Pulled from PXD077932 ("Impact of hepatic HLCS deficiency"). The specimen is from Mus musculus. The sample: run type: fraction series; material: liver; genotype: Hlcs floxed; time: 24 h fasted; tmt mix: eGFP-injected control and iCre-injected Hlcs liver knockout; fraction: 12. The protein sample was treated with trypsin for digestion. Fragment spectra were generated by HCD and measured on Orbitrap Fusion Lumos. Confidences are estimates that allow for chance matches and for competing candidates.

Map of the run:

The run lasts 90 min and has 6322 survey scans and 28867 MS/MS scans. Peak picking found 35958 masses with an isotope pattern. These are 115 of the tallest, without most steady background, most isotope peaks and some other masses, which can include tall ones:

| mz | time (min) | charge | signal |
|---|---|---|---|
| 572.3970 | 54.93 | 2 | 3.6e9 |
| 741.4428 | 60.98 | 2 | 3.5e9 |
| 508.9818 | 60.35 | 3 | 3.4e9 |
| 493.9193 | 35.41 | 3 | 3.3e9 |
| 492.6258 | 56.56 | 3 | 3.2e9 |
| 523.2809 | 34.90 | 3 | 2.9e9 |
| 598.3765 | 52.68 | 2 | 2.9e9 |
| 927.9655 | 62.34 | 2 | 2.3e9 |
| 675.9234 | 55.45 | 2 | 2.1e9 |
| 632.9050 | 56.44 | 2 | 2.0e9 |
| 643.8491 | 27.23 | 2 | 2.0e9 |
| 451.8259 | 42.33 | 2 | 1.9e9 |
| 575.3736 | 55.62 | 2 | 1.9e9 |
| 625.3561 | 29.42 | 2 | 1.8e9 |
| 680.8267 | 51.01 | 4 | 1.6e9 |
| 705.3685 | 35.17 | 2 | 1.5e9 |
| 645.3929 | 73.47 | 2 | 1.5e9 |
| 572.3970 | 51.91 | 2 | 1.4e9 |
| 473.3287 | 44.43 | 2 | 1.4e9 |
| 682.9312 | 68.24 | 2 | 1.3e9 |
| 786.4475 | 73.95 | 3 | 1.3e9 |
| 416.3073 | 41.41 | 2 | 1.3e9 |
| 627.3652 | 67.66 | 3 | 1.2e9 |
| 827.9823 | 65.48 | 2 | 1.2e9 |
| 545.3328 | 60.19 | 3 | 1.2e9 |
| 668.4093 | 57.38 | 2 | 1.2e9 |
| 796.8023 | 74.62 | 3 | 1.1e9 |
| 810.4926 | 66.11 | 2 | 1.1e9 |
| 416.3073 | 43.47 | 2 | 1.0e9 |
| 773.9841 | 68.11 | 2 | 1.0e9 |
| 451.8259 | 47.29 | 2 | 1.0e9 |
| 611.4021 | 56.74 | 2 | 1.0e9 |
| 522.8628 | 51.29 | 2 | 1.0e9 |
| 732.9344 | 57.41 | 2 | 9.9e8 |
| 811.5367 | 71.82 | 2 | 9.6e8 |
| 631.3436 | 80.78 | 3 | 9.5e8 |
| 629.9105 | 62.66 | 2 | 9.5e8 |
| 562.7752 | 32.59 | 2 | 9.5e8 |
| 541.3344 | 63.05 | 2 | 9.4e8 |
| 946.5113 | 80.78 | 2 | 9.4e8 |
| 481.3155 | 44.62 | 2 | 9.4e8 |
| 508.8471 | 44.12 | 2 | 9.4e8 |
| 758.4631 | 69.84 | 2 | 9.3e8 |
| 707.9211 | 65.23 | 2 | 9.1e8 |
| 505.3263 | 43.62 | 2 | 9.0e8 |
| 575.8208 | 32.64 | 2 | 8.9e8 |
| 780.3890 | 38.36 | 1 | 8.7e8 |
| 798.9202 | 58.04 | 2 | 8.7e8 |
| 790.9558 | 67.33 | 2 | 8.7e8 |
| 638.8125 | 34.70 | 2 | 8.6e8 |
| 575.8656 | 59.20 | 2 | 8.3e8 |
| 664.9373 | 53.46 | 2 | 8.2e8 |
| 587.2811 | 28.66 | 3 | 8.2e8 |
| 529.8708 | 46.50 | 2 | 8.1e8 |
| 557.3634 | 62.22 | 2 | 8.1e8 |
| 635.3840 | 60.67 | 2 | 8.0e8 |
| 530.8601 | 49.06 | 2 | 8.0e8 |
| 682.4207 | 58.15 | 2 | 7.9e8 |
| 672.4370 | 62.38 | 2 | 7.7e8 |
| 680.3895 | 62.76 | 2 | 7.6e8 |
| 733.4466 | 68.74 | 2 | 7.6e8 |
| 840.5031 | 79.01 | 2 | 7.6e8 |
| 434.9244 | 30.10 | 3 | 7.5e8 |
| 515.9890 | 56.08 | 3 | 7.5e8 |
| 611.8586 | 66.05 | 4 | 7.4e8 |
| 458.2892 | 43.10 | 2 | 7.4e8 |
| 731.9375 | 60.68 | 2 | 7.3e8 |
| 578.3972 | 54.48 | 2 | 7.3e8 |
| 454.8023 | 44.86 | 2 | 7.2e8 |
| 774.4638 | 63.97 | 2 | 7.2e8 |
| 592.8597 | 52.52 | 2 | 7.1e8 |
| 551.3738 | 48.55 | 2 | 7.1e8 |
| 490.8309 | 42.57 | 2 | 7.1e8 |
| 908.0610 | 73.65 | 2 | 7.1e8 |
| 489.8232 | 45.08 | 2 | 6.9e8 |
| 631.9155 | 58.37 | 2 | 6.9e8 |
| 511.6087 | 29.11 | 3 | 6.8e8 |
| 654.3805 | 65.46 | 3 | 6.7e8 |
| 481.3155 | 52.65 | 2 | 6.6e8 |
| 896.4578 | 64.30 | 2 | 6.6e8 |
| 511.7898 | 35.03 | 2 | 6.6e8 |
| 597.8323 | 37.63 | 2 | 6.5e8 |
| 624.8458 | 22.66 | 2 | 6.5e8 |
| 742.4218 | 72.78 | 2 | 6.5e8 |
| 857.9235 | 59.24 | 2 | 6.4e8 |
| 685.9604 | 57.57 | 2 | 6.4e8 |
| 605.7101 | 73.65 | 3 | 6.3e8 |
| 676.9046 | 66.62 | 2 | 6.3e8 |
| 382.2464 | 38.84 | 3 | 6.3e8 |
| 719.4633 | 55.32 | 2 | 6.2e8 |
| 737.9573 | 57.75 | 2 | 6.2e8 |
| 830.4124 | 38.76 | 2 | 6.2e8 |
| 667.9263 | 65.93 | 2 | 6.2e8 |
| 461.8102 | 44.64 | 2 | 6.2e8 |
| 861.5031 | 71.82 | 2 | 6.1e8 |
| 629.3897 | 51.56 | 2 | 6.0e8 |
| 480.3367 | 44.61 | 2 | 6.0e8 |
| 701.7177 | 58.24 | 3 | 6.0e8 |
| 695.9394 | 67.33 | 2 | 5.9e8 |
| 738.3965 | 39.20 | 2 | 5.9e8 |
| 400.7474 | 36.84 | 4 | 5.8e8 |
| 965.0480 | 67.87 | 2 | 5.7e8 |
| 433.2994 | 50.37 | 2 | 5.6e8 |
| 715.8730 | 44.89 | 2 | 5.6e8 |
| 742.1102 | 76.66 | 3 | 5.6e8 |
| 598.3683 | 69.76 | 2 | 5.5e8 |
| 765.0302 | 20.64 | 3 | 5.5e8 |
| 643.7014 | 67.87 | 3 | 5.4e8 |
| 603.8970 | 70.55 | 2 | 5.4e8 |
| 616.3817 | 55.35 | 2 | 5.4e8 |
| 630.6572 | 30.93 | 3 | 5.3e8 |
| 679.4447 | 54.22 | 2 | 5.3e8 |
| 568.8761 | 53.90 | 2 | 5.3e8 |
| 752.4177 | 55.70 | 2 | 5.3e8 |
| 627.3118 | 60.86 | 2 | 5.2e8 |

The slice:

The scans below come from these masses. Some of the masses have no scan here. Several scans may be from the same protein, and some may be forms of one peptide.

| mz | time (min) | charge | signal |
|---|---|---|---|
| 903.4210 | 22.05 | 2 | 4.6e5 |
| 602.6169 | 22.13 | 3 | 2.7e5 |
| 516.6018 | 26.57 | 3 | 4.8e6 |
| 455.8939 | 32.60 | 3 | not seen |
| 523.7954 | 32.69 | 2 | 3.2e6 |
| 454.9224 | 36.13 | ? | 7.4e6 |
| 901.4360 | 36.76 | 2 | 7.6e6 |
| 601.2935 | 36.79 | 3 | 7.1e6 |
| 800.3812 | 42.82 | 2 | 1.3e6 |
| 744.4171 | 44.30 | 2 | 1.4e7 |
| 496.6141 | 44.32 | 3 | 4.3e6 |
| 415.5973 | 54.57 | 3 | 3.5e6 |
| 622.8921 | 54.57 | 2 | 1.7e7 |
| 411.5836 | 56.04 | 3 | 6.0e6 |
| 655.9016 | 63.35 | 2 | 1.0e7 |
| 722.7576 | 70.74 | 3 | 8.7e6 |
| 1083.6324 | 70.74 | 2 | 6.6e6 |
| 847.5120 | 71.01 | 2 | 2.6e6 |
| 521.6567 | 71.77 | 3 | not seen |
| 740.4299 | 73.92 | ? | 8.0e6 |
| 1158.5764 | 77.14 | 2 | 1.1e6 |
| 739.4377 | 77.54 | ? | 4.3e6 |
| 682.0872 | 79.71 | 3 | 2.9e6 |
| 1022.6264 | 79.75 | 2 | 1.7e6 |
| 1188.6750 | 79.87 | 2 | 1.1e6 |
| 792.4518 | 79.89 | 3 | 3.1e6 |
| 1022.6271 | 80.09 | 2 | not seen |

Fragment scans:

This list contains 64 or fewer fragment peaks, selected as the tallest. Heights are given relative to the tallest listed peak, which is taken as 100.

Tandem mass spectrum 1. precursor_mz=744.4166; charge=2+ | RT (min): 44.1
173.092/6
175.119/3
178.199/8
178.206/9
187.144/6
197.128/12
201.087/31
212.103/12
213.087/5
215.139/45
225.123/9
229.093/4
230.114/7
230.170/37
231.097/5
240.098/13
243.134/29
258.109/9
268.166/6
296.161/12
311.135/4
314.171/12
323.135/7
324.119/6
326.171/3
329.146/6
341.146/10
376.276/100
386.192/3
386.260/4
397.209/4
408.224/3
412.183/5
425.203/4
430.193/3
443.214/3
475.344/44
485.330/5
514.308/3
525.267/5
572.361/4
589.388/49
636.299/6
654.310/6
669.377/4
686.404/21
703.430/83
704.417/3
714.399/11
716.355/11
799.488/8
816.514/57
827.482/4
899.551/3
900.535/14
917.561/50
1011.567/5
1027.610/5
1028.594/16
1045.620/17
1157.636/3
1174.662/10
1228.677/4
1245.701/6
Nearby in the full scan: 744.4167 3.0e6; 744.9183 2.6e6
Possible sequences:
1. ELAEQTLNNVK[TMT6plex] (near certain, 99%)
Source protein: ATP-dependent RNA helicase DDX1 (Ddx1, Q91VR5)
Fragment matches:
y1: 376.276
y2: 475.344
y3: 589.388
y4: 703.430
y5: 816.514
y6: 917.561
y7: 1045.620
y8: 1174.662
y9: 1245.701
b2: 243.134
b3: 314.171
b4: 443.214
y3-NH3: 572.361
y4-NH3: 686.404
y5-NH3: 799.488
y6-H2O: 899.551
y6-NH3: 900.535
y7-H2O: 1027.610
y7-NH3: 1028.594
y7-H2O++: 514.308
y8-NH3: 1157.636
y9-NH3: 1228.677
b2-H2O: 225.123
b3-H2O: 296.161
b4-H2O: 425.203
b6-H2O: 654.310
a2: 215.139
internal AE-CO: 173.092
internal AE: 201.087
internal QT-H2O: 212.103
internal NN: 229.093
internal QT: 230.114
internal EQ-H2O: 240.098
internal EQ: 258.109
internal AEQ-H2O: 311.135
internal AEQ: 329.146
internal AEQT: 430.193
whole tag: 230.170

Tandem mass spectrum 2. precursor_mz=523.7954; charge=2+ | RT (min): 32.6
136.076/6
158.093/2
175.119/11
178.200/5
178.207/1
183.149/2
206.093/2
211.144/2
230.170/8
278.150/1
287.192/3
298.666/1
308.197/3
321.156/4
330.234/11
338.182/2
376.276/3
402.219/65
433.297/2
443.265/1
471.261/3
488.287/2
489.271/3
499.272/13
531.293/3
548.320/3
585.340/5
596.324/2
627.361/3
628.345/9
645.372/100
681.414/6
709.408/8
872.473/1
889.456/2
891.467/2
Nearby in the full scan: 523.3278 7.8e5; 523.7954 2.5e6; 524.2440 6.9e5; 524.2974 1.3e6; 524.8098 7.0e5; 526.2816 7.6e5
Possible sequences:
1. [TMT6plex]-GDPPIYR (near certain, 99%)
Source protein: Complement C5 (C5, P06684)
Fragment matches:
y1: 175.119
y2: 338.182
y4: 548.320
y5: 645.372
b1: 287.192
b2: 402.219
b3: 499.272
b4: 596.324
b5: 709.408
b6: 872.473
y1-NH3: 158.093
y2-NH3: 321.156
y4-NH3: 531.293
y5-NH3: 628.345
a5: 681.414
internal PI-CO: 183.149
internal PI: 211.144
internal PPI: 308.197
internal PPIY: 471.261
immonium Y: 136.076
whole tag: 230.170

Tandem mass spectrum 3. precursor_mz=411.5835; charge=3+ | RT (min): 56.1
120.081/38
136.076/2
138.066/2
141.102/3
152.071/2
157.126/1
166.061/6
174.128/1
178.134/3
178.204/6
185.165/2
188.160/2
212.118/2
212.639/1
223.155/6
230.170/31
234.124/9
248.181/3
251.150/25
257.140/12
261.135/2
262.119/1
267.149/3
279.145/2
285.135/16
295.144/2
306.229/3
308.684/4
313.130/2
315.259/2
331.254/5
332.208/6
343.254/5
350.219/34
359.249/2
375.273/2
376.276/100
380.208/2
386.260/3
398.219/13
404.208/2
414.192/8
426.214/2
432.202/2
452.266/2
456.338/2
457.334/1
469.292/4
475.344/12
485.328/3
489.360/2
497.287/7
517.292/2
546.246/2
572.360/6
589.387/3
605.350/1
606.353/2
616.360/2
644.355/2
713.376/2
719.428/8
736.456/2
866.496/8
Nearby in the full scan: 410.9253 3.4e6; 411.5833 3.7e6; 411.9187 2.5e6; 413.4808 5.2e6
Possible sequences:
1. VLHFFNVK[TMT6plex] (near certain, 99%)
Source protein: SEC24 homolog D, COPII coat complex component (Sec24d, Q6NXL1)
Fragment matches:
y1: 376.276
y2: 475.344
y3: 589.387
y4: 736.456
b3: 350.219
b4: 497.287
b5: 644.355
y1-NH3: 359.249
y2-H2O: 457.334
y3-NH3: 572.360
y4-NH3: 719.428
y5-NH3: 866.496
b3-H2O: 332.208
a2: 185.165
a4: 469.292
a5: 616.360
internal LH-CO: 223.155
internal FN-CO: 234.124
internal LH: 251.150
internal HF-CO: 257.140
internal FN: 262.119
internal FF-CO: 267.149
internal HF: 285.135
internal FF: 295.144
internal LHF: 398.219
internal HFF: 432.202
internal HFFN: 546.246
immonium F: 120.081
whole tag: 230.170

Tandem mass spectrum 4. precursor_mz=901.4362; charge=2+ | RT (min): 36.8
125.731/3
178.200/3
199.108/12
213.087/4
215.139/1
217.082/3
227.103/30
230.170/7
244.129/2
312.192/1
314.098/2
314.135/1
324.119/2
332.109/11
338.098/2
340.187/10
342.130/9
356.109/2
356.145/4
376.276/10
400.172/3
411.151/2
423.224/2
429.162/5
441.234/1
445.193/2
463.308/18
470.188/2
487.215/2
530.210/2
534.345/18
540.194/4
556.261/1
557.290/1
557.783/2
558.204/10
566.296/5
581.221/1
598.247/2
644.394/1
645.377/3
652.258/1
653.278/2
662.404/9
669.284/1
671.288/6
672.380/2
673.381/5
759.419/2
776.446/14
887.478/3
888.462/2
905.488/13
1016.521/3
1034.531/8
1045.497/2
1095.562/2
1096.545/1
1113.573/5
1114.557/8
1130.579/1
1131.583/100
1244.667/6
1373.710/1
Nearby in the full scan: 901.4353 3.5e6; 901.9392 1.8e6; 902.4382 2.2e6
Possible sequences:
1. TDDPELPEENQASK[TMT6plex] (near certain, 99%)
Source protein: Complement C5 (C5, P06684)
Fragment matches:
y1: 376.276
y2: 463.308
y3: 534.345
y4: 662.404
y5: 776.446
y6: 905.488
y7: 1034.531
y8: 1131.583
y8++: 566.296
y9: 1244.667
y10: 1373.710
b2: 217.082
b3: 332.109
b4: 429.162
b5: 558.204
b6: 671.288
y4-H2O: 644.394
y4-NH3: 645.377
y5-NH3: 759.419
y6-H2O: 887.478
y6-NH3: 888.462
y7-H2O: 1016.521
y8-H2O: 1113.573
y8-NH3: 1114.557
y8-H2O++: 557.290
y8-NH3++: 557.783
b3-H2O: 314.098
b4-H2O: 411.151
b5-H2O: 540.194
b6-H2O: 653.278
a5: 530.210
internal PE-CO: 199.108
internal DP: 213.087
internal PE: 227.103
internal DPE-H2O: 324.119
internal PEL: 340.187
internal DPE: 342.130
internal PEE: 356.145
internal PEEN: 470.188
internal PEENQ: 598.247
internal PEENQA: 669.284
whole tag: 230.170

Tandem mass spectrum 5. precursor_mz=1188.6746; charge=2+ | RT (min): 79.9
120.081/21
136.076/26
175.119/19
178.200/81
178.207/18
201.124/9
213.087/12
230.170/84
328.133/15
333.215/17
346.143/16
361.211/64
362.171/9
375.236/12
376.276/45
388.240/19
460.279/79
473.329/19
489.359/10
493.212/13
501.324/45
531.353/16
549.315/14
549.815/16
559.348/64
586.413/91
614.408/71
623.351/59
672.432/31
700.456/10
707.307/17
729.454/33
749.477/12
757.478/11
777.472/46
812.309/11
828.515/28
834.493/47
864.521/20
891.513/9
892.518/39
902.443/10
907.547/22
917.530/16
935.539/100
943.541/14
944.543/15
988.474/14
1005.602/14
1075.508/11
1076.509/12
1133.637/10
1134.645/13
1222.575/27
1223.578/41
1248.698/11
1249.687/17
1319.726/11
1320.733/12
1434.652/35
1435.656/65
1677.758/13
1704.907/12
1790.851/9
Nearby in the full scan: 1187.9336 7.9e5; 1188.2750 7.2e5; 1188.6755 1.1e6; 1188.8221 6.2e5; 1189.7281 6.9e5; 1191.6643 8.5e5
Possible sequences:
1. [TMT6plex]-MVVLGYINEAIDAGNPLK[TMT6plex] with an M+1 precursor (near certain, 98%)
Source protein: Ras GTPase-activating-like protein IQGAP2 (Iqgap2, Q3UQ44)
Fragment matches:
y1: 376.276
y2: 489.359
y3: 586.413
y4: 700.456
y5: 757.478
y6: 828.515
y7: 943.541
b1: 361.211
b2: 460.279
b3: 559.348
b4: 672.432
b5: 729.454
b6: 892.518
b7: 1005.602
b9: 1248.698
b10: 1319.726
a1: 333.215
a3: 531.353
a6: 864.521
immonium Y: 136.076
whole tag: 230.170
y7 M+1: 944.543
b10 M+1: 1320.733

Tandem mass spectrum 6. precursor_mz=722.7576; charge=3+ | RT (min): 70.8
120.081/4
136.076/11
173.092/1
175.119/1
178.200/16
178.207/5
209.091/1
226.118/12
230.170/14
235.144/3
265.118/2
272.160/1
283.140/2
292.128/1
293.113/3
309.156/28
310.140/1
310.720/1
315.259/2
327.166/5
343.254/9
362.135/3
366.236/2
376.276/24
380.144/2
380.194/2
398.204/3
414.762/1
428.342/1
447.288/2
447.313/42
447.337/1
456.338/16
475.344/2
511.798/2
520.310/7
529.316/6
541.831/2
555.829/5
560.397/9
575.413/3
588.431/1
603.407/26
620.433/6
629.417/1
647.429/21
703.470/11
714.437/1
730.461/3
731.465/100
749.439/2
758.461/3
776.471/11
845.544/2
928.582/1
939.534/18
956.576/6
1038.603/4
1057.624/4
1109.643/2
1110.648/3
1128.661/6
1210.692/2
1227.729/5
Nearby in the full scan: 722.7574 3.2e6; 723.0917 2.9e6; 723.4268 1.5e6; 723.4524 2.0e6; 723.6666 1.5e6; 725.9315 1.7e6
Possible sequences:
1. [TMT6plex]-ILFQPQTAVYESLAK[TMT6plex] (near certain, 99%)
Source protein: SEC24 homolog D, COPII coat complex component (Sec24d, Q6NXL1)
Fragment matches:
y1: 376.276
y2: 447.313
y3: 560.397
y4: 647.429
y5: 776.471
y6: 939.534
y7: 1038.603
y8: 1109.643
y9: 1210.692
b1: 343.254
b2: 456.338
b3: 603.407
b4: 731.465
b6: 956.576
b7: 1057.624
b8: 1128.661
b9: 1227.729
y4-H2O: 629.417
y5-H2O: 758.461
b4-NH3: 714.437
b8-H2O: 1110.648
a1: 315.259
a2: 428.342
a3: 575.413
a4: 703.470
a6: 928.582
internal TA: 173.092
internal QP: 226.118
internal YE-CO: 265.118
internal TAV: 272.160
internal YE: 293.113
internal PQT-H2O: 309.156
internal PQT: 327.166
internal YES-H2O: 362.135
internal YES: 380.144
internal PQTA: 398.204
immonium F: 120.081
immonium Y: 136.076
whole tag: 230.170

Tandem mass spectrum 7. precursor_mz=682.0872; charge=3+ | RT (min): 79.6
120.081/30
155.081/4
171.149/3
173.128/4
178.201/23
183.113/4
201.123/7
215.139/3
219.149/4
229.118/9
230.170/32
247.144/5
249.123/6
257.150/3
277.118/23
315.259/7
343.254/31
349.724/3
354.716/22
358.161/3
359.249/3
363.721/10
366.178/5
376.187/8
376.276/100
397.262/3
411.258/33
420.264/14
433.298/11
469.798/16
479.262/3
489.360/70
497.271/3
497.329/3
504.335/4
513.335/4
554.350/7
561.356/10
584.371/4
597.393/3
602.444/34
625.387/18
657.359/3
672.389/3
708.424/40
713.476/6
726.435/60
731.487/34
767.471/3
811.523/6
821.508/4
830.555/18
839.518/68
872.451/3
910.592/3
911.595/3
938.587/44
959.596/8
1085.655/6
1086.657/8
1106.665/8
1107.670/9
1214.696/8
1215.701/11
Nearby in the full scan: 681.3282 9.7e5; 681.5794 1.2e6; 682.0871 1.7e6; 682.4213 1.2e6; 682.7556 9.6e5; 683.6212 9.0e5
Possible sequences:
1. [TMT6plex]-IPGGATLVFEVELLK[TMT6plex] (near certain, 99%)
Source protein: Peptidyl-prolyl cis-trans isomerase FKBP2 (Fkbp2, P45878)
Fragment matches:
y1: 376.276
y2: 489.360
y3: 602.444
y4: 731.487
y5: 830.555
y6: 959.596
y7: 1106.665
b1: 343.254
b3: 497.329
b4: 554.350
b5: 625.387
b6: 726.435
b7: 839.518
b8: 938.587
b9: 1085.655
b10: 1214.696
y1-NH3: 359.249
y4-H2O: 713.476
b6-H2O: 708.424
b7-H2O: 821.508
a1: 315.259
a5: 597.393
a7: 811.523
a8: 910.592
internal PG: 155.081
internal EV-CO: 201.123
internal TL: 215.139
internal VF-CO: 219.149
internal EV: 229.118
internal VF: 247.144
internal FE-CO: 249.123
internal FE: 277.118
internal EVE: 358.161
internal VFE: 376.187
internal PGGATL: 497.271
immonium F: 120.081
whole tag: 230.170
b9 M+1: 1086.657
y7 M+1: 1107.670
b10 M+1: 1215.701

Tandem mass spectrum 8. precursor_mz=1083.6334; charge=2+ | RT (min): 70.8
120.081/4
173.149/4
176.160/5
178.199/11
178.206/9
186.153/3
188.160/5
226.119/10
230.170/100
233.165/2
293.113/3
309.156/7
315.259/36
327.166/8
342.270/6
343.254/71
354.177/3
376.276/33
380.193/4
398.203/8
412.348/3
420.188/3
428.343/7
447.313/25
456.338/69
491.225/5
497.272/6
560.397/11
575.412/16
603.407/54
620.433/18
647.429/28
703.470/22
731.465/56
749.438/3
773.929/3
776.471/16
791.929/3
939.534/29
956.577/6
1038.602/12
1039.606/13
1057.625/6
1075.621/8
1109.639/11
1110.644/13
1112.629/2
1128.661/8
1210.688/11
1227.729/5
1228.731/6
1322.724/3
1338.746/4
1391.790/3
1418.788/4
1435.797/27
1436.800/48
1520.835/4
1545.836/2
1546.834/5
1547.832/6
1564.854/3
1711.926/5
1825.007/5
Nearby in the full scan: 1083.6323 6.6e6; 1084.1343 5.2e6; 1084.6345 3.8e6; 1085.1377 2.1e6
Same neutral mass as scan 6, in a different charge state and at about the same time. Recurring here: that scan's y2, y3, y4, y5, y6, y7, y8 and y9.
Possible sequences:
1. [TMT6plex]-ILFQPQTAVYESLAK[TMT6plex] (near certain, 99%)
Source protein: SEC24 homolog D, COPII coat complex component (Sec24d, Q6NXL1)
Fragment matches:
y1: 376.276
y2: 447.313
y3: 560.397
y4: 647.429
y5: 776.471
y6: 939.534
y7: 1038.602
y8: 1109.639
y9: 1210.688
y10: 1338.746
y11: 1435.797
b1: 343.254
b2: 456.338
b3: 603.407
b4: 731.465
b6: 956.577
b7: 1057.625
b8: 1128.661
b9: 1227.729
y12-H2O: 1545.836
y12-NH3: 1546.834
b7-H2O: 1039.606
b8-H2O: 1110.644
a1: 315.259
a2: 428.343
a3: 575.412
a4: 703.470
internal QP: 226.119
internal YE: 293.113
internal PQT-H2O: 309.156
internal PQT: 327.166
internal QPQ: 354.177
internal PQTA: 398.203
internal PQTAV: 497.272
immonium F: 120.081
whole tag: 230.170
b9 M+1: 1228.731
y12-NH3 M+1: 1547.832

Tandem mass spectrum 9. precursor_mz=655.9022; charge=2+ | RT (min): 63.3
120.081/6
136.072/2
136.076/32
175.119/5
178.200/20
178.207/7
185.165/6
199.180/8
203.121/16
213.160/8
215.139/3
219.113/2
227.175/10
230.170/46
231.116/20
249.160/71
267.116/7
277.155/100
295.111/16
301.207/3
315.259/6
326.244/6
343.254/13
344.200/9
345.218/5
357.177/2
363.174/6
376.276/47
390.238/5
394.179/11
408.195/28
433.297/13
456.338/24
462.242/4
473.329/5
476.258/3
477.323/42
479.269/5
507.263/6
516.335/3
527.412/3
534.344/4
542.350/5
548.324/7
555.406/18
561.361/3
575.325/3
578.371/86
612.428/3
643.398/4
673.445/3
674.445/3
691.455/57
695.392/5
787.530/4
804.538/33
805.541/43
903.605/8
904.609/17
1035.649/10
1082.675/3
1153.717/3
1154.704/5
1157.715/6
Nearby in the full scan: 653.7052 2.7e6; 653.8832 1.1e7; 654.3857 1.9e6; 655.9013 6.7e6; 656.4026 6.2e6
Possible sequences:
1. LYMVLITTK[TMT6plex] (near certain, 99%)
Source protein: Coatomer subunit delta (Arcn1, Q5XJY5)
Fragment matches:
y1: 376.276
y2: 477.323
y3: 578.371
y4: 691.455
y5: 804.538
y6: 903.605
b2: 277.155
b3: 408.195
b4: 507.263
y4-H2O: 673.445
a2: 249.160
a4: 479.269
internal VL-CO: 185.165
internal LI-CO: 199.180
internal MV-CO: 203.121
internal VL: 213.160
internal IT: 215.139
internal LI: 227.175
internal MV: 231.116
internal YM-CO: 267.116
internal YM: 295.111
internal VLI: 326.244
internal MVL: 344.200
internal YMV: 394.179
immonium Y: 136.076
whole tag: 230.170

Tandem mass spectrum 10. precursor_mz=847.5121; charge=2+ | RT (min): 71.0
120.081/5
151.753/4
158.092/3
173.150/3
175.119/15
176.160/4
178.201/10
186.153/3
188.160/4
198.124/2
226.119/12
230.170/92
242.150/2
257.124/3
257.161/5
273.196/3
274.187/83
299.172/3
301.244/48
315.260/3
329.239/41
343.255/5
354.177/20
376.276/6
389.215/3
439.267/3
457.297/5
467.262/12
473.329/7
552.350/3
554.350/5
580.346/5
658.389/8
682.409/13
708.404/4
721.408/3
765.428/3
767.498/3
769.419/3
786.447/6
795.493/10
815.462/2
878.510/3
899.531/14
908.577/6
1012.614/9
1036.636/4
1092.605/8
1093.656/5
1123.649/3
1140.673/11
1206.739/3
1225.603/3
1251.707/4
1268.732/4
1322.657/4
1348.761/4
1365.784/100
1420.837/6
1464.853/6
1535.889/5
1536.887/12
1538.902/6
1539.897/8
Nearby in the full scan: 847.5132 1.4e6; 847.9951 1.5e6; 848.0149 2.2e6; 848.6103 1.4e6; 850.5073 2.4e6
Possible sequences:
1. [TMT6plex]-VPQQILQGLVDVR (near certain, 99%)
Source protein: Monoacylglycerol lipase ABHD6 (Abhd6, Q8R2Y0)
Fragment matches:
y1: 175.119
y2: 274.187
y3: 389.215
y6: 658.389
y7: 786.447
y8: 899.531
y9: 1012.614
y10: 1140.673
y11: 1268.732
y12: 1365.784
b1: 329.239
b3: 554.350
b4: 682.409
b5: 795.493
b6: 908.577
b7: 1036.636
b8: 1093.656
b9: 1206.739
b11: 1420.837
y1-NH3: 158.092
y2-NH3: 257.161
y7-NH3: 769.419
y10-NH3: 1123.649
y11-NH3: 1251.707
y12-NH3: 1348.761
a1: 301.244
a5: 767.498
internal PQ-CO: 198.124
internal PQ: 226.119
internal QI: 242.150
internal QQ: 257.124
internal LQG: 299.172
internal PQQ: 354.177
internal PQQI: 467.262
internal PQQIL: 580.346
internal PQQILQ: 708.404
whole tag: 230.170

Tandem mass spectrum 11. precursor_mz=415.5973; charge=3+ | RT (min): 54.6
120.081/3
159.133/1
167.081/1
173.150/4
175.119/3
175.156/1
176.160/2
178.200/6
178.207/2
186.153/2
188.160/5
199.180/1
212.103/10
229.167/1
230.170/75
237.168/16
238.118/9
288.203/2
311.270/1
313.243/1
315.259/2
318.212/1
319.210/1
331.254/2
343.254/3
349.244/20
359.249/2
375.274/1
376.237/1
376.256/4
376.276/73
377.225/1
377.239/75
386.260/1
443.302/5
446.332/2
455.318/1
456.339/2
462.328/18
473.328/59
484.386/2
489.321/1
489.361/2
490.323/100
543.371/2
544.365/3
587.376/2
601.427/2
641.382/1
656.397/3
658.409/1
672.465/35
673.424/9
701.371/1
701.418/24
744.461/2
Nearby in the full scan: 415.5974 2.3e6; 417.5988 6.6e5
Possible sequences:
1. [TMT6plex]-FLPNAPK[TMT6plex] (near certain, 99%)
Source protein: ATP-dependent RNA helicase DDX1 (Ddx1, Q91VR5)
Fragment matches:
y1: 376.276
y2: 473.328
y2++: 237.168
y3: 544.365
y4: 658.409
b1: 377.239
b2: 490.323
b3: 587.376
b4: 701.418
y1-NH3: 359.249
y2-H2O: 455.318
y4-NH3: 641.382
a1: 349.244
a2: 462.328
a4: 673.424
internal PN: 212.103
immonium F: 120.081
whole tag: 230.170

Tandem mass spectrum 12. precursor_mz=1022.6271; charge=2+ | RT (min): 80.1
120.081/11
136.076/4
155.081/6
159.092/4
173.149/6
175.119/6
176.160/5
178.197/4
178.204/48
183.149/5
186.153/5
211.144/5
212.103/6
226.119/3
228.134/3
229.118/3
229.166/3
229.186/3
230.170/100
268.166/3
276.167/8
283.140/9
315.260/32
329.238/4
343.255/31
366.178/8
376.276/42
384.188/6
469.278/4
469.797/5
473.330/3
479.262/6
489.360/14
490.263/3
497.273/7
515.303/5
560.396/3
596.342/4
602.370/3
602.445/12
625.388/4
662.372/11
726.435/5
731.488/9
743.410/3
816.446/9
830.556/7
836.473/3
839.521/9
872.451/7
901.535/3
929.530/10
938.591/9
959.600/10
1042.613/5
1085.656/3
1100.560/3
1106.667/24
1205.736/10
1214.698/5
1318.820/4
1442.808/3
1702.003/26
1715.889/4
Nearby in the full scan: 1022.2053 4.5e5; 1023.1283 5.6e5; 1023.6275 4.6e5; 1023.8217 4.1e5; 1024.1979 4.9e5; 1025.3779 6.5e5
Same neutral mass as scan 7, in a different charge state and at about the same time. Recurring here: that scan's b10, y1, y2, y3, y4, y5, y6 and y7.
Possible sequences:
1. [TMT6plex]-IPGGATLVFEVELLK[TMT6plex] (near certain, 99%)
Source protein: Peptidyl-prolyl cis-trans isomerase FKBP2 (Fkbp2, P45878)
Fragment matches:
y1: 376.276
y2: 489.360
y3: 602.445
y4: 731.488
y5: 830.556
y6: 959.600
y7: 1106.667
y8: 1205.736
y9: 1318.820
y14: 1702.003
b1: 343.255
b5: 625.388
b6: 726.435
b7: 839.521
b8: 938.591
b9: 1085.656
b10: 1214.698
b12: 1442.808
a1: 315.260
internal PG: 155.081
internal PGG: 212.103
internal EV: 229.118
internal PGGA: 283.140
internal PGGAT: 384.188
internal PGGATL: 497.273
immonium F: 120.081
whole tag: 230.170

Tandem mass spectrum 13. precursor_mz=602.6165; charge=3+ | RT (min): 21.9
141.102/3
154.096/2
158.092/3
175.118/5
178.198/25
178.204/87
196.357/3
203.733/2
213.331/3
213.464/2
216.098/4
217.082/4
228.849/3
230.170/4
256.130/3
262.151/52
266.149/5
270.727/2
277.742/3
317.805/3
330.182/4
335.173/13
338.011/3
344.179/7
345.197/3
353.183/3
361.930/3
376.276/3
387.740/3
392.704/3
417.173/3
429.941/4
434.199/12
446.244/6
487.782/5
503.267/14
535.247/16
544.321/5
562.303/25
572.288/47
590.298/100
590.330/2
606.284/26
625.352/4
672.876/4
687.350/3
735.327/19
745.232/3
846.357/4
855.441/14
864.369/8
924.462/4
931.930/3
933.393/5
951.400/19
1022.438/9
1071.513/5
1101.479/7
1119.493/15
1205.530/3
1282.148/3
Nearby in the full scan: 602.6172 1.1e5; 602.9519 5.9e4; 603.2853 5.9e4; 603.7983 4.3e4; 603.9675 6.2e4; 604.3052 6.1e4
Possible sequences:
1. [TMT6plex]-DTGSPPASEEATGDSR (near certain, 99%)
Source protein: KICSTOR complex protein ITFG2 (Itfg2, Q91WI7)
Fragment matches:
y1: 175.118
y2: 262.151
y4: 434.199
y5: 535.247
y6: 606.284
y7: 735.327
y8: 864.369
y9: 951.400
y10: 1022.438
y11: 1119.493
b1: 345.197
b2: 446.244
b3: 503.267
b4: 590.298
b5: 687.350
b7: 855.441
b9: 1071.513
y1-NH3: 158.092
y4-NH3: 417.173
y8-H2O: 846.357
y9-H2O: 933.393
y11-H2O: 1101.479
b4-H2O: 572.288
b8-H2O: 924.462
a4: 562.303
internal SE: 217.082
internal PAS: 256.130
internal PPA: 266.149
internal SPPA: 353.183
whole tag: 230.170

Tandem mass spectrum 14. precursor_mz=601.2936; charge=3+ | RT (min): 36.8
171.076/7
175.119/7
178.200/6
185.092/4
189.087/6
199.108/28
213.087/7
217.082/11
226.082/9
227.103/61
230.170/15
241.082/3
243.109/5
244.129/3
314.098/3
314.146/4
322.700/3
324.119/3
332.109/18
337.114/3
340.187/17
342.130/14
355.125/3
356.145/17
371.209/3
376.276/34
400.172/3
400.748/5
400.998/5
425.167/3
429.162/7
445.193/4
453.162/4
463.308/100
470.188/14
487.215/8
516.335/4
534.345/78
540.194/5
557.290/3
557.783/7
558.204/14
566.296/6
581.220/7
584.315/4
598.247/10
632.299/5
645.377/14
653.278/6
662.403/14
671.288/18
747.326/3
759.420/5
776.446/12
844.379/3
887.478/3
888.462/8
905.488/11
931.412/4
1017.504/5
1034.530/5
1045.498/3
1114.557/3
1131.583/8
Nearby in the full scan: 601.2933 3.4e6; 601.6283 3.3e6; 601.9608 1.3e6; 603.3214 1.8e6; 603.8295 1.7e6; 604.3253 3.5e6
The same neutral mass as scan 4, in a different charge state and at about the same time. Recurring here: that scan's y2, y3, y4, y5, y6, y7, y8 and y8++.
Possible sequences:
1. TDDPELPEENQASK[TMT6plex] (near certain, 99%)
Source protein: Complement C5 (C5, P06684)
Fragment matches:
y1: 376.276
y2: 463.308
y3: 534.345
y4: 662.403
y5: 776.446
y6: 905.488
y7: 1034.530
y8: 1131.583
y8++: 566.296
b2: 217.082
b3: 332.109
b4: 429.162
b5: 558.204
b6: 671.288
y3-H2O: 516.335
y4-NH3: 645.377
y4-H2O++: 322.700
y5-NH3: 759.420
y6-H2O: 887.478
y6-NH3: 888.462
y7-NH3: 1017.504
y8-NH3: 1114.557
y8-H2O++: 557.290
y8-NH3++: 557.783
b3-H2O: 314.098
b5-H2O: 540.194
b6-H2O: 653.278
a2: 189.087
internal DP-CO: 185.092
internal PE-CO: 199.108
internal DP: 213.087
internal PE: 227.103
internal NQ: 243.109
internal NQA: 314.146
internal DPE-H2O: 324.119
internal PEL: 340.187
internal DPE: 342.130
internal PEE: 356.145
internal PEEN: 470.188
internal PEENQ: 598.247
whole tag: 230.170

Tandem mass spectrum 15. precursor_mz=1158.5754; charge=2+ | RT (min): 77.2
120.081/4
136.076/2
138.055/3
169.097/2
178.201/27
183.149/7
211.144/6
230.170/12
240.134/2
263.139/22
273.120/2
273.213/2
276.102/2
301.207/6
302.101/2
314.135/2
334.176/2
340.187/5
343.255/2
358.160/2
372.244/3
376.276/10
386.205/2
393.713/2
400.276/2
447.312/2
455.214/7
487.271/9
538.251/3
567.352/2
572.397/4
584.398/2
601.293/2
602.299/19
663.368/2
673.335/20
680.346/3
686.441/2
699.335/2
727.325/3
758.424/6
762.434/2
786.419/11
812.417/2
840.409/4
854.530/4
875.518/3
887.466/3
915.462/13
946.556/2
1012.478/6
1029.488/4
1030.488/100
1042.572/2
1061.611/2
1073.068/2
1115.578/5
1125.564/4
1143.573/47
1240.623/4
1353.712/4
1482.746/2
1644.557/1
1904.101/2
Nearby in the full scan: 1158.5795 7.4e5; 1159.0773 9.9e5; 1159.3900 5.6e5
Possible sequences:
1. [TMT6plex]-AADDALEDLPLEDTGNLAPF (near certain, 99%)
Source protein: Interferon-induced protein 44-like (Ifi44l, Q9BDB7)
Fragment matches:
y2: 263.139
y3: 334.176
b1: 301.207
b2: 372.244
b3: 487.271
b4: 602.299
b5: 673.335
b6: 786.419
b7: 915.462
b8: 1030.488
b9: 1143.573
b10: 1240.623
b11: 1353.712
b12: 1482.746
y6-NH3: 601.293
b8-H2O: 1012.478
b9-H2O: 1125.564
a1: 273.213
a6: 758.424
a7: 887.466
a9: 1115.578
internal AP: 169.097
internal LP-CO: 183.149
internal LP: 211.144
internal TGN: 273.120
internal ADD: 302.101
internal PLE: 340.187
internal LED: 358.160
internal TGNL: 386.205
internal EDLP: 455.214
immonium F: 120.081
whole tag: 230.170

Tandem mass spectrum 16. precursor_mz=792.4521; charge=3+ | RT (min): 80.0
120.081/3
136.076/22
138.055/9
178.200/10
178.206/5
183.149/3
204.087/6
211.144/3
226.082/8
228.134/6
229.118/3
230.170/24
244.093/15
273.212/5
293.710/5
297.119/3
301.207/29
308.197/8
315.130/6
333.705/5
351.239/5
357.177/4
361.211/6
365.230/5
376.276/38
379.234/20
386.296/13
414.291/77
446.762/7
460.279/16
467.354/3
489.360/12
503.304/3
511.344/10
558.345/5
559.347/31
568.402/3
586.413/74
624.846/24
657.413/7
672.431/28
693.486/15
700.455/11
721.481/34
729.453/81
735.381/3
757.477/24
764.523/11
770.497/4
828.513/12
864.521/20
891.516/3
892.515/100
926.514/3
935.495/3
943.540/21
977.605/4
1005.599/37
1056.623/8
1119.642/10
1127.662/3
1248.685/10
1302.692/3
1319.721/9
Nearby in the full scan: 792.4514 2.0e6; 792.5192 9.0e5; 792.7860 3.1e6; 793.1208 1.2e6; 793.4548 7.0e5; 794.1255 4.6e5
Possible sequences:
1. [TMT6plex]-MVVLGYINEAIDAGNPLK[TMT6plex] (near certain, 99%)
Source protein: Ras GTPase-activating-like protein IQGAP2 (Iqgap2, Q3UQ44)
Fragment matches:
y1: 376.276
y2: 489.360
y3: 586.413
y3++: 293.710
y4: 700.455
y5: 757.477
y6: 828.513
y7: 943.540
y8: 1056.623
y9: 1127.662
b1: 361.211
b2: 460.279
b3: 559.347
b4: 672.431
b5: 729.453
b6: 892.515
b7: 1005.599
b8: 1119.642
b9: 1248.685
b10: 1319.721
y3-H2O: 568.402
y7-NH3: 926.514
b10-NH3: 1302.692
a6: 864.521
a7: 977.605
internal PL-CO: 183.149
internal PL: 211.144
internal NE-H2O: 226.082
internal IN: 228.134
internal ID: 229.118
internal NE: 244.093
internal NEA-H2O: 297.119
internal NEA: 315.130
internal INE: 357.177
immonium Y: 136.076
whole tag: 230.170

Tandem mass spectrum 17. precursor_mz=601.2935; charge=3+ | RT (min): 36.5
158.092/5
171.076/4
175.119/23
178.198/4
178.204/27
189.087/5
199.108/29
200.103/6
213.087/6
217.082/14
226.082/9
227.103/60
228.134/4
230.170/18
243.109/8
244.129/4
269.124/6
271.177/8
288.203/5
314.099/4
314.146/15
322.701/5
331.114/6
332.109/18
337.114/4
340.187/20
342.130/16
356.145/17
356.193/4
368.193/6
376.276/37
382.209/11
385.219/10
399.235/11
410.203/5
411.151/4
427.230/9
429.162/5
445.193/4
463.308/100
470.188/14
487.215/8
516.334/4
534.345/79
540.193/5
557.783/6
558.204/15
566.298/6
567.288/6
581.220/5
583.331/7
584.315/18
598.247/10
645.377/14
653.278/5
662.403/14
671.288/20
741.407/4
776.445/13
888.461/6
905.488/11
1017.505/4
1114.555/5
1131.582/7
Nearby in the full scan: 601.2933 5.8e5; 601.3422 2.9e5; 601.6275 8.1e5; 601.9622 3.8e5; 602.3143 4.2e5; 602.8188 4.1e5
Same precursor as scan 14 and at about the same time. Recurring here: that scan's y1, y2, y3, y4, y5, y6, y8 and y8++.
Possible sequences:
1. TDDPELPEENQASK[TMT6plex] (near certain, 99%)
Source protein: Complement C5 (C5, P06684)
Fragment matches:
y1: 376.276
y2: 463.308
y3: 534.345
y4: 662.403
y5: 776.445
y6: 905.488
y8: 1131.582
y8++: 566.298
b2: 217.082
b3: 332.109
b4: 429.162
b5: 558.204
b6: 671.288
y3-H2O: 516.334
y4-NH3: 645.377
y4-H2O++: 322.701
y6-NH3: 888.461
y7-NH3: 1017.505
y8-NH3: 1114.555
y8-NH3++: 557.783
b3-H2O: 314.099
b4-H2O: 411.151
b5-H2O: 540.193
b6-H2O: 653.278
a2: 189.087
internal PE-CO: 199.108
internal QA: 200.103
internal DP: 213.087
internal PE: 227.103
internal NQ: 243.109
internal NQA: 314.146
internal PEL: 340.187
internal DPE: 342.130
internal PEE: 356.145
internal PEEN: 470.188
internal PEENQ: 598.247
whole tag: 230.170

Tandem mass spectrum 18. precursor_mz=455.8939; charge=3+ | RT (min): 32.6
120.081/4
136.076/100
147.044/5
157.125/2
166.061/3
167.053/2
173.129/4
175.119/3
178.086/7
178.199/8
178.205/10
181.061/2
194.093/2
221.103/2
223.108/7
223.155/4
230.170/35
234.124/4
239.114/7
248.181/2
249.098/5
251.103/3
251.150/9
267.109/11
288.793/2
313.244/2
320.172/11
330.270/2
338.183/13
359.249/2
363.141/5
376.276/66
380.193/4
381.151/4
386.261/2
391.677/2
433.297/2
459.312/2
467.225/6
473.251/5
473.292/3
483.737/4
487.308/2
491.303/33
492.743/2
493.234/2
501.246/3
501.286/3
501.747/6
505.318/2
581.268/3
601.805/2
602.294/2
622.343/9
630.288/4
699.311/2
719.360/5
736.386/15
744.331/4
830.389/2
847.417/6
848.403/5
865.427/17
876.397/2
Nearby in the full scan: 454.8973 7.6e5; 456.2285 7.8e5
Possible sequences:
1. YSLHENMDK[TMT6plex] (near certain, 99%)
Source protein: Monoacylglycerol lipase ABHD6 (Abhd6, Q8R2Y0)
Fragment matches:
y1: 376.276
y2: 491.303
y3: 622.343
y4: 736.386
y5: 865.427
y6++: 501.747
y8++: 601.805
b2: 251.103
b4: 501.246
b5: 630.288
b6: 744.331
y1-NH3: 359.249
y2-H2O: 473.292
y4-NH3: 719.360
y5-H2O: 847.417
y5-NH3: 848.403
y6-H2O++: 492.743
y6-NH3++: 493.234
a2: 223.108
a4: 473.251
a5: 602.294
internal LH-CO: 223.155
internal HE-CO: 239.114
internal HE-H2O: 249.098
internal LH: 251.150
internal HE: 267.109
internal SLH-H2O: 320.172
internal SLH: 338.183
internal HEN-H2O: 363.141
internal LHE: 380.193
internal HEN: 381.151
internal SLHE: 467.225
immonium Y: 136.076
whole tag: 230.170

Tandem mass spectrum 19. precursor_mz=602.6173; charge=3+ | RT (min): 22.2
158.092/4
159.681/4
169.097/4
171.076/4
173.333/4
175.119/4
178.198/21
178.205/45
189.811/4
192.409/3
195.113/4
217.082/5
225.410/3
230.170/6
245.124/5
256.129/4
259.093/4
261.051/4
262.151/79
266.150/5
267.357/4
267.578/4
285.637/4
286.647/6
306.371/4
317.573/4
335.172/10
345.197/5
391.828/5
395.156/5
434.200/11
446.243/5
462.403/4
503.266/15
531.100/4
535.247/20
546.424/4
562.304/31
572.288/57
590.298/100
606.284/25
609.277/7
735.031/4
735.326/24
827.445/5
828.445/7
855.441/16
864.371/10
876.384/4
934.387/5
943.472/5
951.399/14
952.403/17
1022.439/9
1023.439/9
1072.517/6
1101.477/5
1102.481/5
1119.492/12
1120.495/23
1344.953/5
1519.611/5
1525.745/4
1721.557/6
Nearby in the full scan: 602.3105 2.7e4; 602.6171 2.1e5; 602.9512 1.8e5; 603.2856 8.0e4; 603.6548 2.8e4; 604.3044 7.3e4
Same precursor as scan 13 and at about the same time. Shared peaks include scan 13's y4, y5, y6, y7, y8, y9, y10 and y11.
Possible sequences:
1. [TMT6plex]-DTGSPPASEEATGDSR (near certain, 99%)
Source protein: KICSTOR complex protein ITFG2 (Itfg2, Q91WI7)
Fragment matches:
y1: 175.119
y2: 262.151
y4: 434.200
y5: 535.247
y6: 606.284
y7: 735.326
y8: 864.371
y9: 951.399
y10: 1022.439
y11: 1119.492
b1: 345.197
b2: 446.243
b3: 503.266
b4: 590.298
b7: 855.441
y1-NH3: 158.092
y2-NH3: 245.124
y11-H2O: 1101.477
b4-H2O: 572.288
a4: 562.304
a7: 827.445
internal PA: 169.097
internal PP: 195.113
internal SE: 217.082
internal PAS: 256.129
internal EE: 259.093
internal PPA: 266.150
whole tag: 230.170
y9 M+1: 952.403
y10 M+1: 1023.439
y11-H2O M+1: 1102.481

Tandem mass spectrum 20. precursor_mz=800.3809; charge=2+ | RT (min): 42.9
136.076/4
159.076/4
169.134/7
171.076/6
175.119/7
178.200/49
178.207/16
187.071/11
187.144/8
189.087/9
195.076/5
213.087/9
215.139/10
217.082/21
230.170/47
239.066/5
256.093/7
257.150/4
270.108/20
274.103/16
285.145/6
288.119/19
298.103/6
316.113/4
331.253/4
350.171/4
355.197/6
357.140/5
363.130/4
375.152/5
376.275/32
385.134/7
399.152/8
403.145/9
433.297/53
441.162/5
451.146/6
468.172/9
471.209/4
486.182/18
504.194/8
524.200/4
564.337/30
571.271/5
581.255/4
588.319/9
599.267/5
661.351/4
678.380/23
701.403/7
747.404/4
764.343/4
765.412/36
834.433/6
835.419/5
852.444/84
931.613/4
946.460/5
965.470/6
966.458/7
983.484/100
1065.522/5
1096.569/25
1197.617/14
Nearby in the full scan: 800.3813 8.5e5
Possible sequences:
1. SEGETIMSSNMGK[TMT6plex] (near certain, 99%)
Source protein: Coatomer subunit delta (Arcn1, Q5XJY5)
Fragment matches:
y1: 376.275
y2: 433.297
y3: 564.337
y4: 678.380
y5: 765.412
y6: 852.444
y7: 983.484
y8: 1096.569
y9: 1197.617
b2: 217.082
b3: 274.103
b4: 403.145
b5: 504.194
y4-NH3: 661.351
y5-H2O: 747.404
y6-H2O: 834.433
y6-NH3: 835.419
y7-H2O: 965.470
y7-NH3: 966.458
b3-H2O: 256.093
b4-H2O: 385.134
b5-H2O: 486.182
b6-H2O: 599.267
a2: 189.087
a4: 375.152
internal EG-CO: 159.076
internal EG: 187.071
internal TI-CO: 187.144
internal TI: 215.139
internal GET-H2O: 270.108
internal GET: 288.119
internal EGE-H2O: 298.103
internal EGE: 316.113
whole tag: 230.170

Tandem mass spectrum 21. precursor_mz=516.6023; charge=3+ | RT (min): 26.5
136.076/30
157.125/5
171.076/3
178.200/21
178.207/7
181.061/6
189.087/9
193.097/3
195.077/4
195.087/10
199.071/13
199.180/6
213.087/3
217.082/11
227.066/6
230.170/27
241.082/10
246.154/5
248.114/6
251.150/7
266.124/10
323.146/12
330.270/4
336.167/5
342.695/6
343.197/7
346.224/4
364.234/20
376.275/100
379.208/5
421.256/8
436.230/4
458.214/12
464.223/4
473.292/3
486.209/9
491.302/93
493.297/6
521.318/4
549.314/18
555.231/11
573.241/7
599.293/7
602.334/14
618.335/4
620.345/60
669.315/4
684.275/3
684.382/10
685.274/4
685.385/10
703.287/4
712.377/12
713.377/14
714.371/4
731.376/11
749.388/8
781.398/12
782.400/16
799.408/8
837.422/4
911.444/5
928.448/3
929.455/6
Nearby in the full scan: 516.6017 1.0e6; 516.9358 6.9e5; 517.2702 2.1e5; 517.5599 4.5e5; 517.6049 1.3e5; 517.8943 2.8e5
Possible sequences:
1. IIHGAGYSEEDK[TMT6plex] (near certain, 99%)
Source protein: Guanine nucleotide-binding protein subunit alpha-11 (Gna11, P21278)
Fragment matches:
y1: 376.275
y2: 491.302
y2++: 246.154
y3: 620.345
y4: 749.388
b3: 364.234
b4: 421.256
b6: 549.314
b7: 712.377
b8: 799.408
b9: 928.448
y2-H2O: 473.292
y3-H2O: 602.334
y4-H2O: 731.376
b3-H2O: 346.224
b8-H2O: 781.398
a2: 199.180
a6: 521.318
a7: 684.382
internal SE-CO: 189.087
internal HG: 195.087
internal SE-H2O: 199.071
internal SE: 217.082
internal IH: 251.150
internal HGA: 266.124
internal HGAG: 323.146
internal IHGA: 379.208
immonium Y: 136.076
whole tag: 230.170

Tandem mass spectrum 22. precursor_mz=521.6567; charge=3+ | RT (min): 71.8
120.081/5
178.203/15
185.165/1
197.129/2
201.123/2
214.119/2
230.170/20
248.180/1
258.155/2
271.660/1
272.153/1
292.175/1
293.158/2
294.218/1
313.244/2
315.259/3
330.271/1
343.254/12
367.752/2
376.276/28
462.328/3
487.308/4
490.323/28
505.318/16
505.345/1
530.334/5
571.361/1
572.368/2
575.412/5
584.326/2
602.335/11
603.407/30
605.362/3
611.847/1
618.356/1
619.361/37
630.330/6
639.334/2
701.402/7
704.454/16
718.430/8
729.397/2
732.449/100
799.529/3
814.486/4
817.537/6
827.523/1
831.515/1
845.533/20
Possible sequences:
1. [TMT6plex]-LFLEIVNEK[TMT6plex] (near certain, 99%)
Source protein: Monoacylglycerol lipase ABHD6 (Abhd6, Q8R2Y0)
Fragment matches:
y1: 376.276
y2: 505.318
y3: 619.361
y4: 718.430
y5: 831.515
b1: 343.254
b2: 490.323
b3: 603.407
b4: 732.449
b5: 845.533
y2-H2O: 487.308
y3-NH3: 602.335
y4-NH3: 701.402
y5-NH3: 814.486
b5-H2O: 827.523
a1: 315.259
a2: 462.328
a3: 575.412
a4: 704.454
a5: 817.537
internal VN: 214.119
immonium F: 120.081
whole tag: 230.170

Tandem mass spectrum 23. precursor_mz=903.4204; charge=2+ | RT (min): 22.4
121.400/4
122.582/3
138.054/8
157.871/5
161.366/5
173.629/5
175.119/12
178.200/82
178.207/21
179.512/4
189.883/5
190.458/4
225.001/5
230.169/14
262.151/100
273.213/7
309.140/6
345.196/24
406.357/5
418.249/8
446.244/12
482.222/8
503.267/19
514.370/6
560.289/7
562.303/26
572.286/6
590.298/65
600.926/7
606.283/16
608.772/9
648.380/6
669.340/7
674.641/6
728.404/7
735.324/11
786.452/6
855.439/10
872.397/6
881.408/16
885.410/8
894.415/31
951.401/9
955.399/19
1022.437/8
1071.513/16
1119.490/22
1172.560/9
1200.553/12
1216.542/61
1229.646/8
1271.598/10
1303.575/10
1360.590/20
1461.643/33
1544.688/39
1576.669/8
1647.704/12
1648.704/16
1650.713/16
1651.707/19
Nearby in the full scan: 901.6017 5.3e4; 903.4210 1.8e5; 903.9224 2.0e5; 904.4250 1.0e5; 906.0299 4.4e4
The same neutral mass as scan 13, at another charge. Shared peaks include scan 13's b9, y1, y2, y6, y7, y9, y10 and y11.
Possible sequences:
1. [TMT6plex]-DTGSPPASEEATGDSR (near certain, 99%)
Source protein: KICSTOR complex protein ITFG2 (Itfg2, Q91WI7)
Fragment matches:
y1: 175.119
y2: 262.151
y6: 606.283
y7: 735.324
y9: 951.401
y10: 1022.437
y11: 1119.490
y12: 1216.542
y12++: 608.772
y13: 1303.575
y14: 1360.590
y15: 1461.643
b1: 345.196
b2: 446.244
b3: 503.267
b4: 590.298
b7: 855.439
b9: 1071.513
b10: 1200.553
b11: 1271.598
b14: 1544.688
b4-H2O: 572.286
b5-H2O: 669.340
a2: 418.249
a4: 562.303
a10: 1172.560
prec-H2O++: 894.415
internal PPASE: 482.222
whole tag: 230.169

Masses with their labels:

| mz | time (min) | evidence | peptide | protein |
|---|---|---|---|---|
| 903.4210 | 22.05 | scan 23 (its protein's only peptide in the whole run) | [TMT6plex]-DTGSPPASEEATGDSR | Itfg2 (rests on one peptide) |
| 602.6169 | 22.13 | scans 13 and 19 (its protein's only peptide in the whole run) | [TMT6plex]-DTGSPPASEEATGDSR | Itfg2 (rests on one peptide) |
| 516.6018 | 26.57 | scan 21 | IIHGAGYSEEDK[TMT6plex] | Gna11 |
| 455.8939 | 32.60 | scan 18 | YSLHENMDK[TMT6plex] | Abhd6 |
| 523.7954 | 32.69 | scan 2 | [TMT6plex]-GDPPIYR | C5 |
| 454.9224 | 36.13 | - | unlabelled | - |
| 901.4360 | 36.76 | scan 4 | TDDPELPEENQASK[TMT6plex] | C5 |
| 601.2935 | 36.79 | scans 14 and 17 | TDDPELPEENQASK[TMT6plex] | C5 |
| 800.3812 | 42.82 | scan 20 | SEGETIMSSNMGK[TMT6plex] | Arcn1 |
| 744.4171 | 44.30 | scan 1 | ELAEQTLNNVK[TMT6plex] | Ddx1 |
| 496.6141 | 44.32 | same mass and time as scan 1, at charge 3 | ELAEQTLNNVK[TMT6plex] | Ddx1 |
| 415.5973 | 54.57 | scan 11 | [TMT6plex]-FLPNAPK[TMT6plex] | Ddx1 |
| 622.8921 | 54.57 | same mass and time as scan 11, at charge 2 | [TMT6plex]-FLPNAPK[TMT6plex] | Ddx1 |
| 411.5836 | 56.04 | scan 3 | VLHFFNVK[TMT6plex] | Sec24d |
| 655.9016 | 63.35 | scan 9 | LYMVLITTK[TMT6plex] | Arcn1 |
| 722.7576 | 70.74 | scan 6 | [TMT6plex]-ILFQPQTAVYESLAK[TMT6plex] | Sec24d |
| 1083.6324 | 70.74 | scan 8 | [TMT6plex]-ILFQPQTAVYESLAK[TMT6plex] | Sec24d |
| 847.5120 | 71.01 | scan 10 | [TMT6plex]-VPQQILQGLVDVR | Abhd6 |
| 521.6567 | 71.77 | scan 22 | [TMT6plex]-LFLEIVNEK[TMT6plex] | Abhd6 |
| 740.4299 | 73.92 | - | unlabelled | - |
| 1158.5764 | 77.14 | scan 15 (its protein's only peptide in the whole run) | [TMT6plex]-AADDALEDLPLEDTGNLAPF | Ifi44l (rests on one peptide) |
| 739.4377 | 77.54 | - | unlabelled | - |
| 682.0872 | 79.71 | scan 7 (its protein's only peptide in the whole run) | [TMT6plex]-IPGGATLVFEVELLK[TMT6plex] | Fkbp2 (rests on one peptide) |
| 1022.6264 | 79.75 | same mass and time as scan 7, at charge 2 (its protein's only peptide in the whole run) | [TMT6plex]-IPGGATLVFEVELLK[TMT6plex] | Fkbp2 (rests on one peptide) |
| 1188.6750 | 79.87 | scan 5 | [TMT6plex]-MVVLGYINEAIDAGNPLK[TMT6plex] with an M+1 precursor | Iqgap2 |
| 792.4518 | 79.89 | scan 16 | [TMT6plex]-MVVLGYINEAIDAGNPLK[TMT6plex] | Iqgap2 |
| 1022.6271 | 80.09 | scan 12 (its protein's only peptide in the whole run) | [TMT6plex]-IPGGATLVFEVELLK[TMT6plex] | Fkbp2 (rests on one peptide) |

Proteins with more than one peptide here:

- Scans 1 and 11: 2 peptides of ATP-dependent RNA helicase DDX1 (Ddx1, Q91VR5). These scans cover residues 282-288 and 297-307 of its 740 residues.
- Scans 2, 4, 14 and 17: 2 peptides of Complement C5 (C5, P06684). These scans cover residues 437-450 and 1224-1230 of its 1680 residues.
- Scans 3, 6 and 8: 2 peptides of SEC24 homolog D, COPII coat complex component (Sec24d, Q6NXL1). These scans cover residues 493-500 and 609-623 of its 1032 residues.
- Scans 9 and 20: 2 peptides of Coatomer subunit delta (Arcn1, Q5XJY5). These scans cover residues 64-72 and 244-256 of its 511 residues.
- Scans 10, 18 and 22: 3 peptides of Monoacylglycerol lipase ABHD6 (Abhd6, Q8R2Y0). These scans cover residues 224-236, 246-254 and 257-265 of its 336 residues.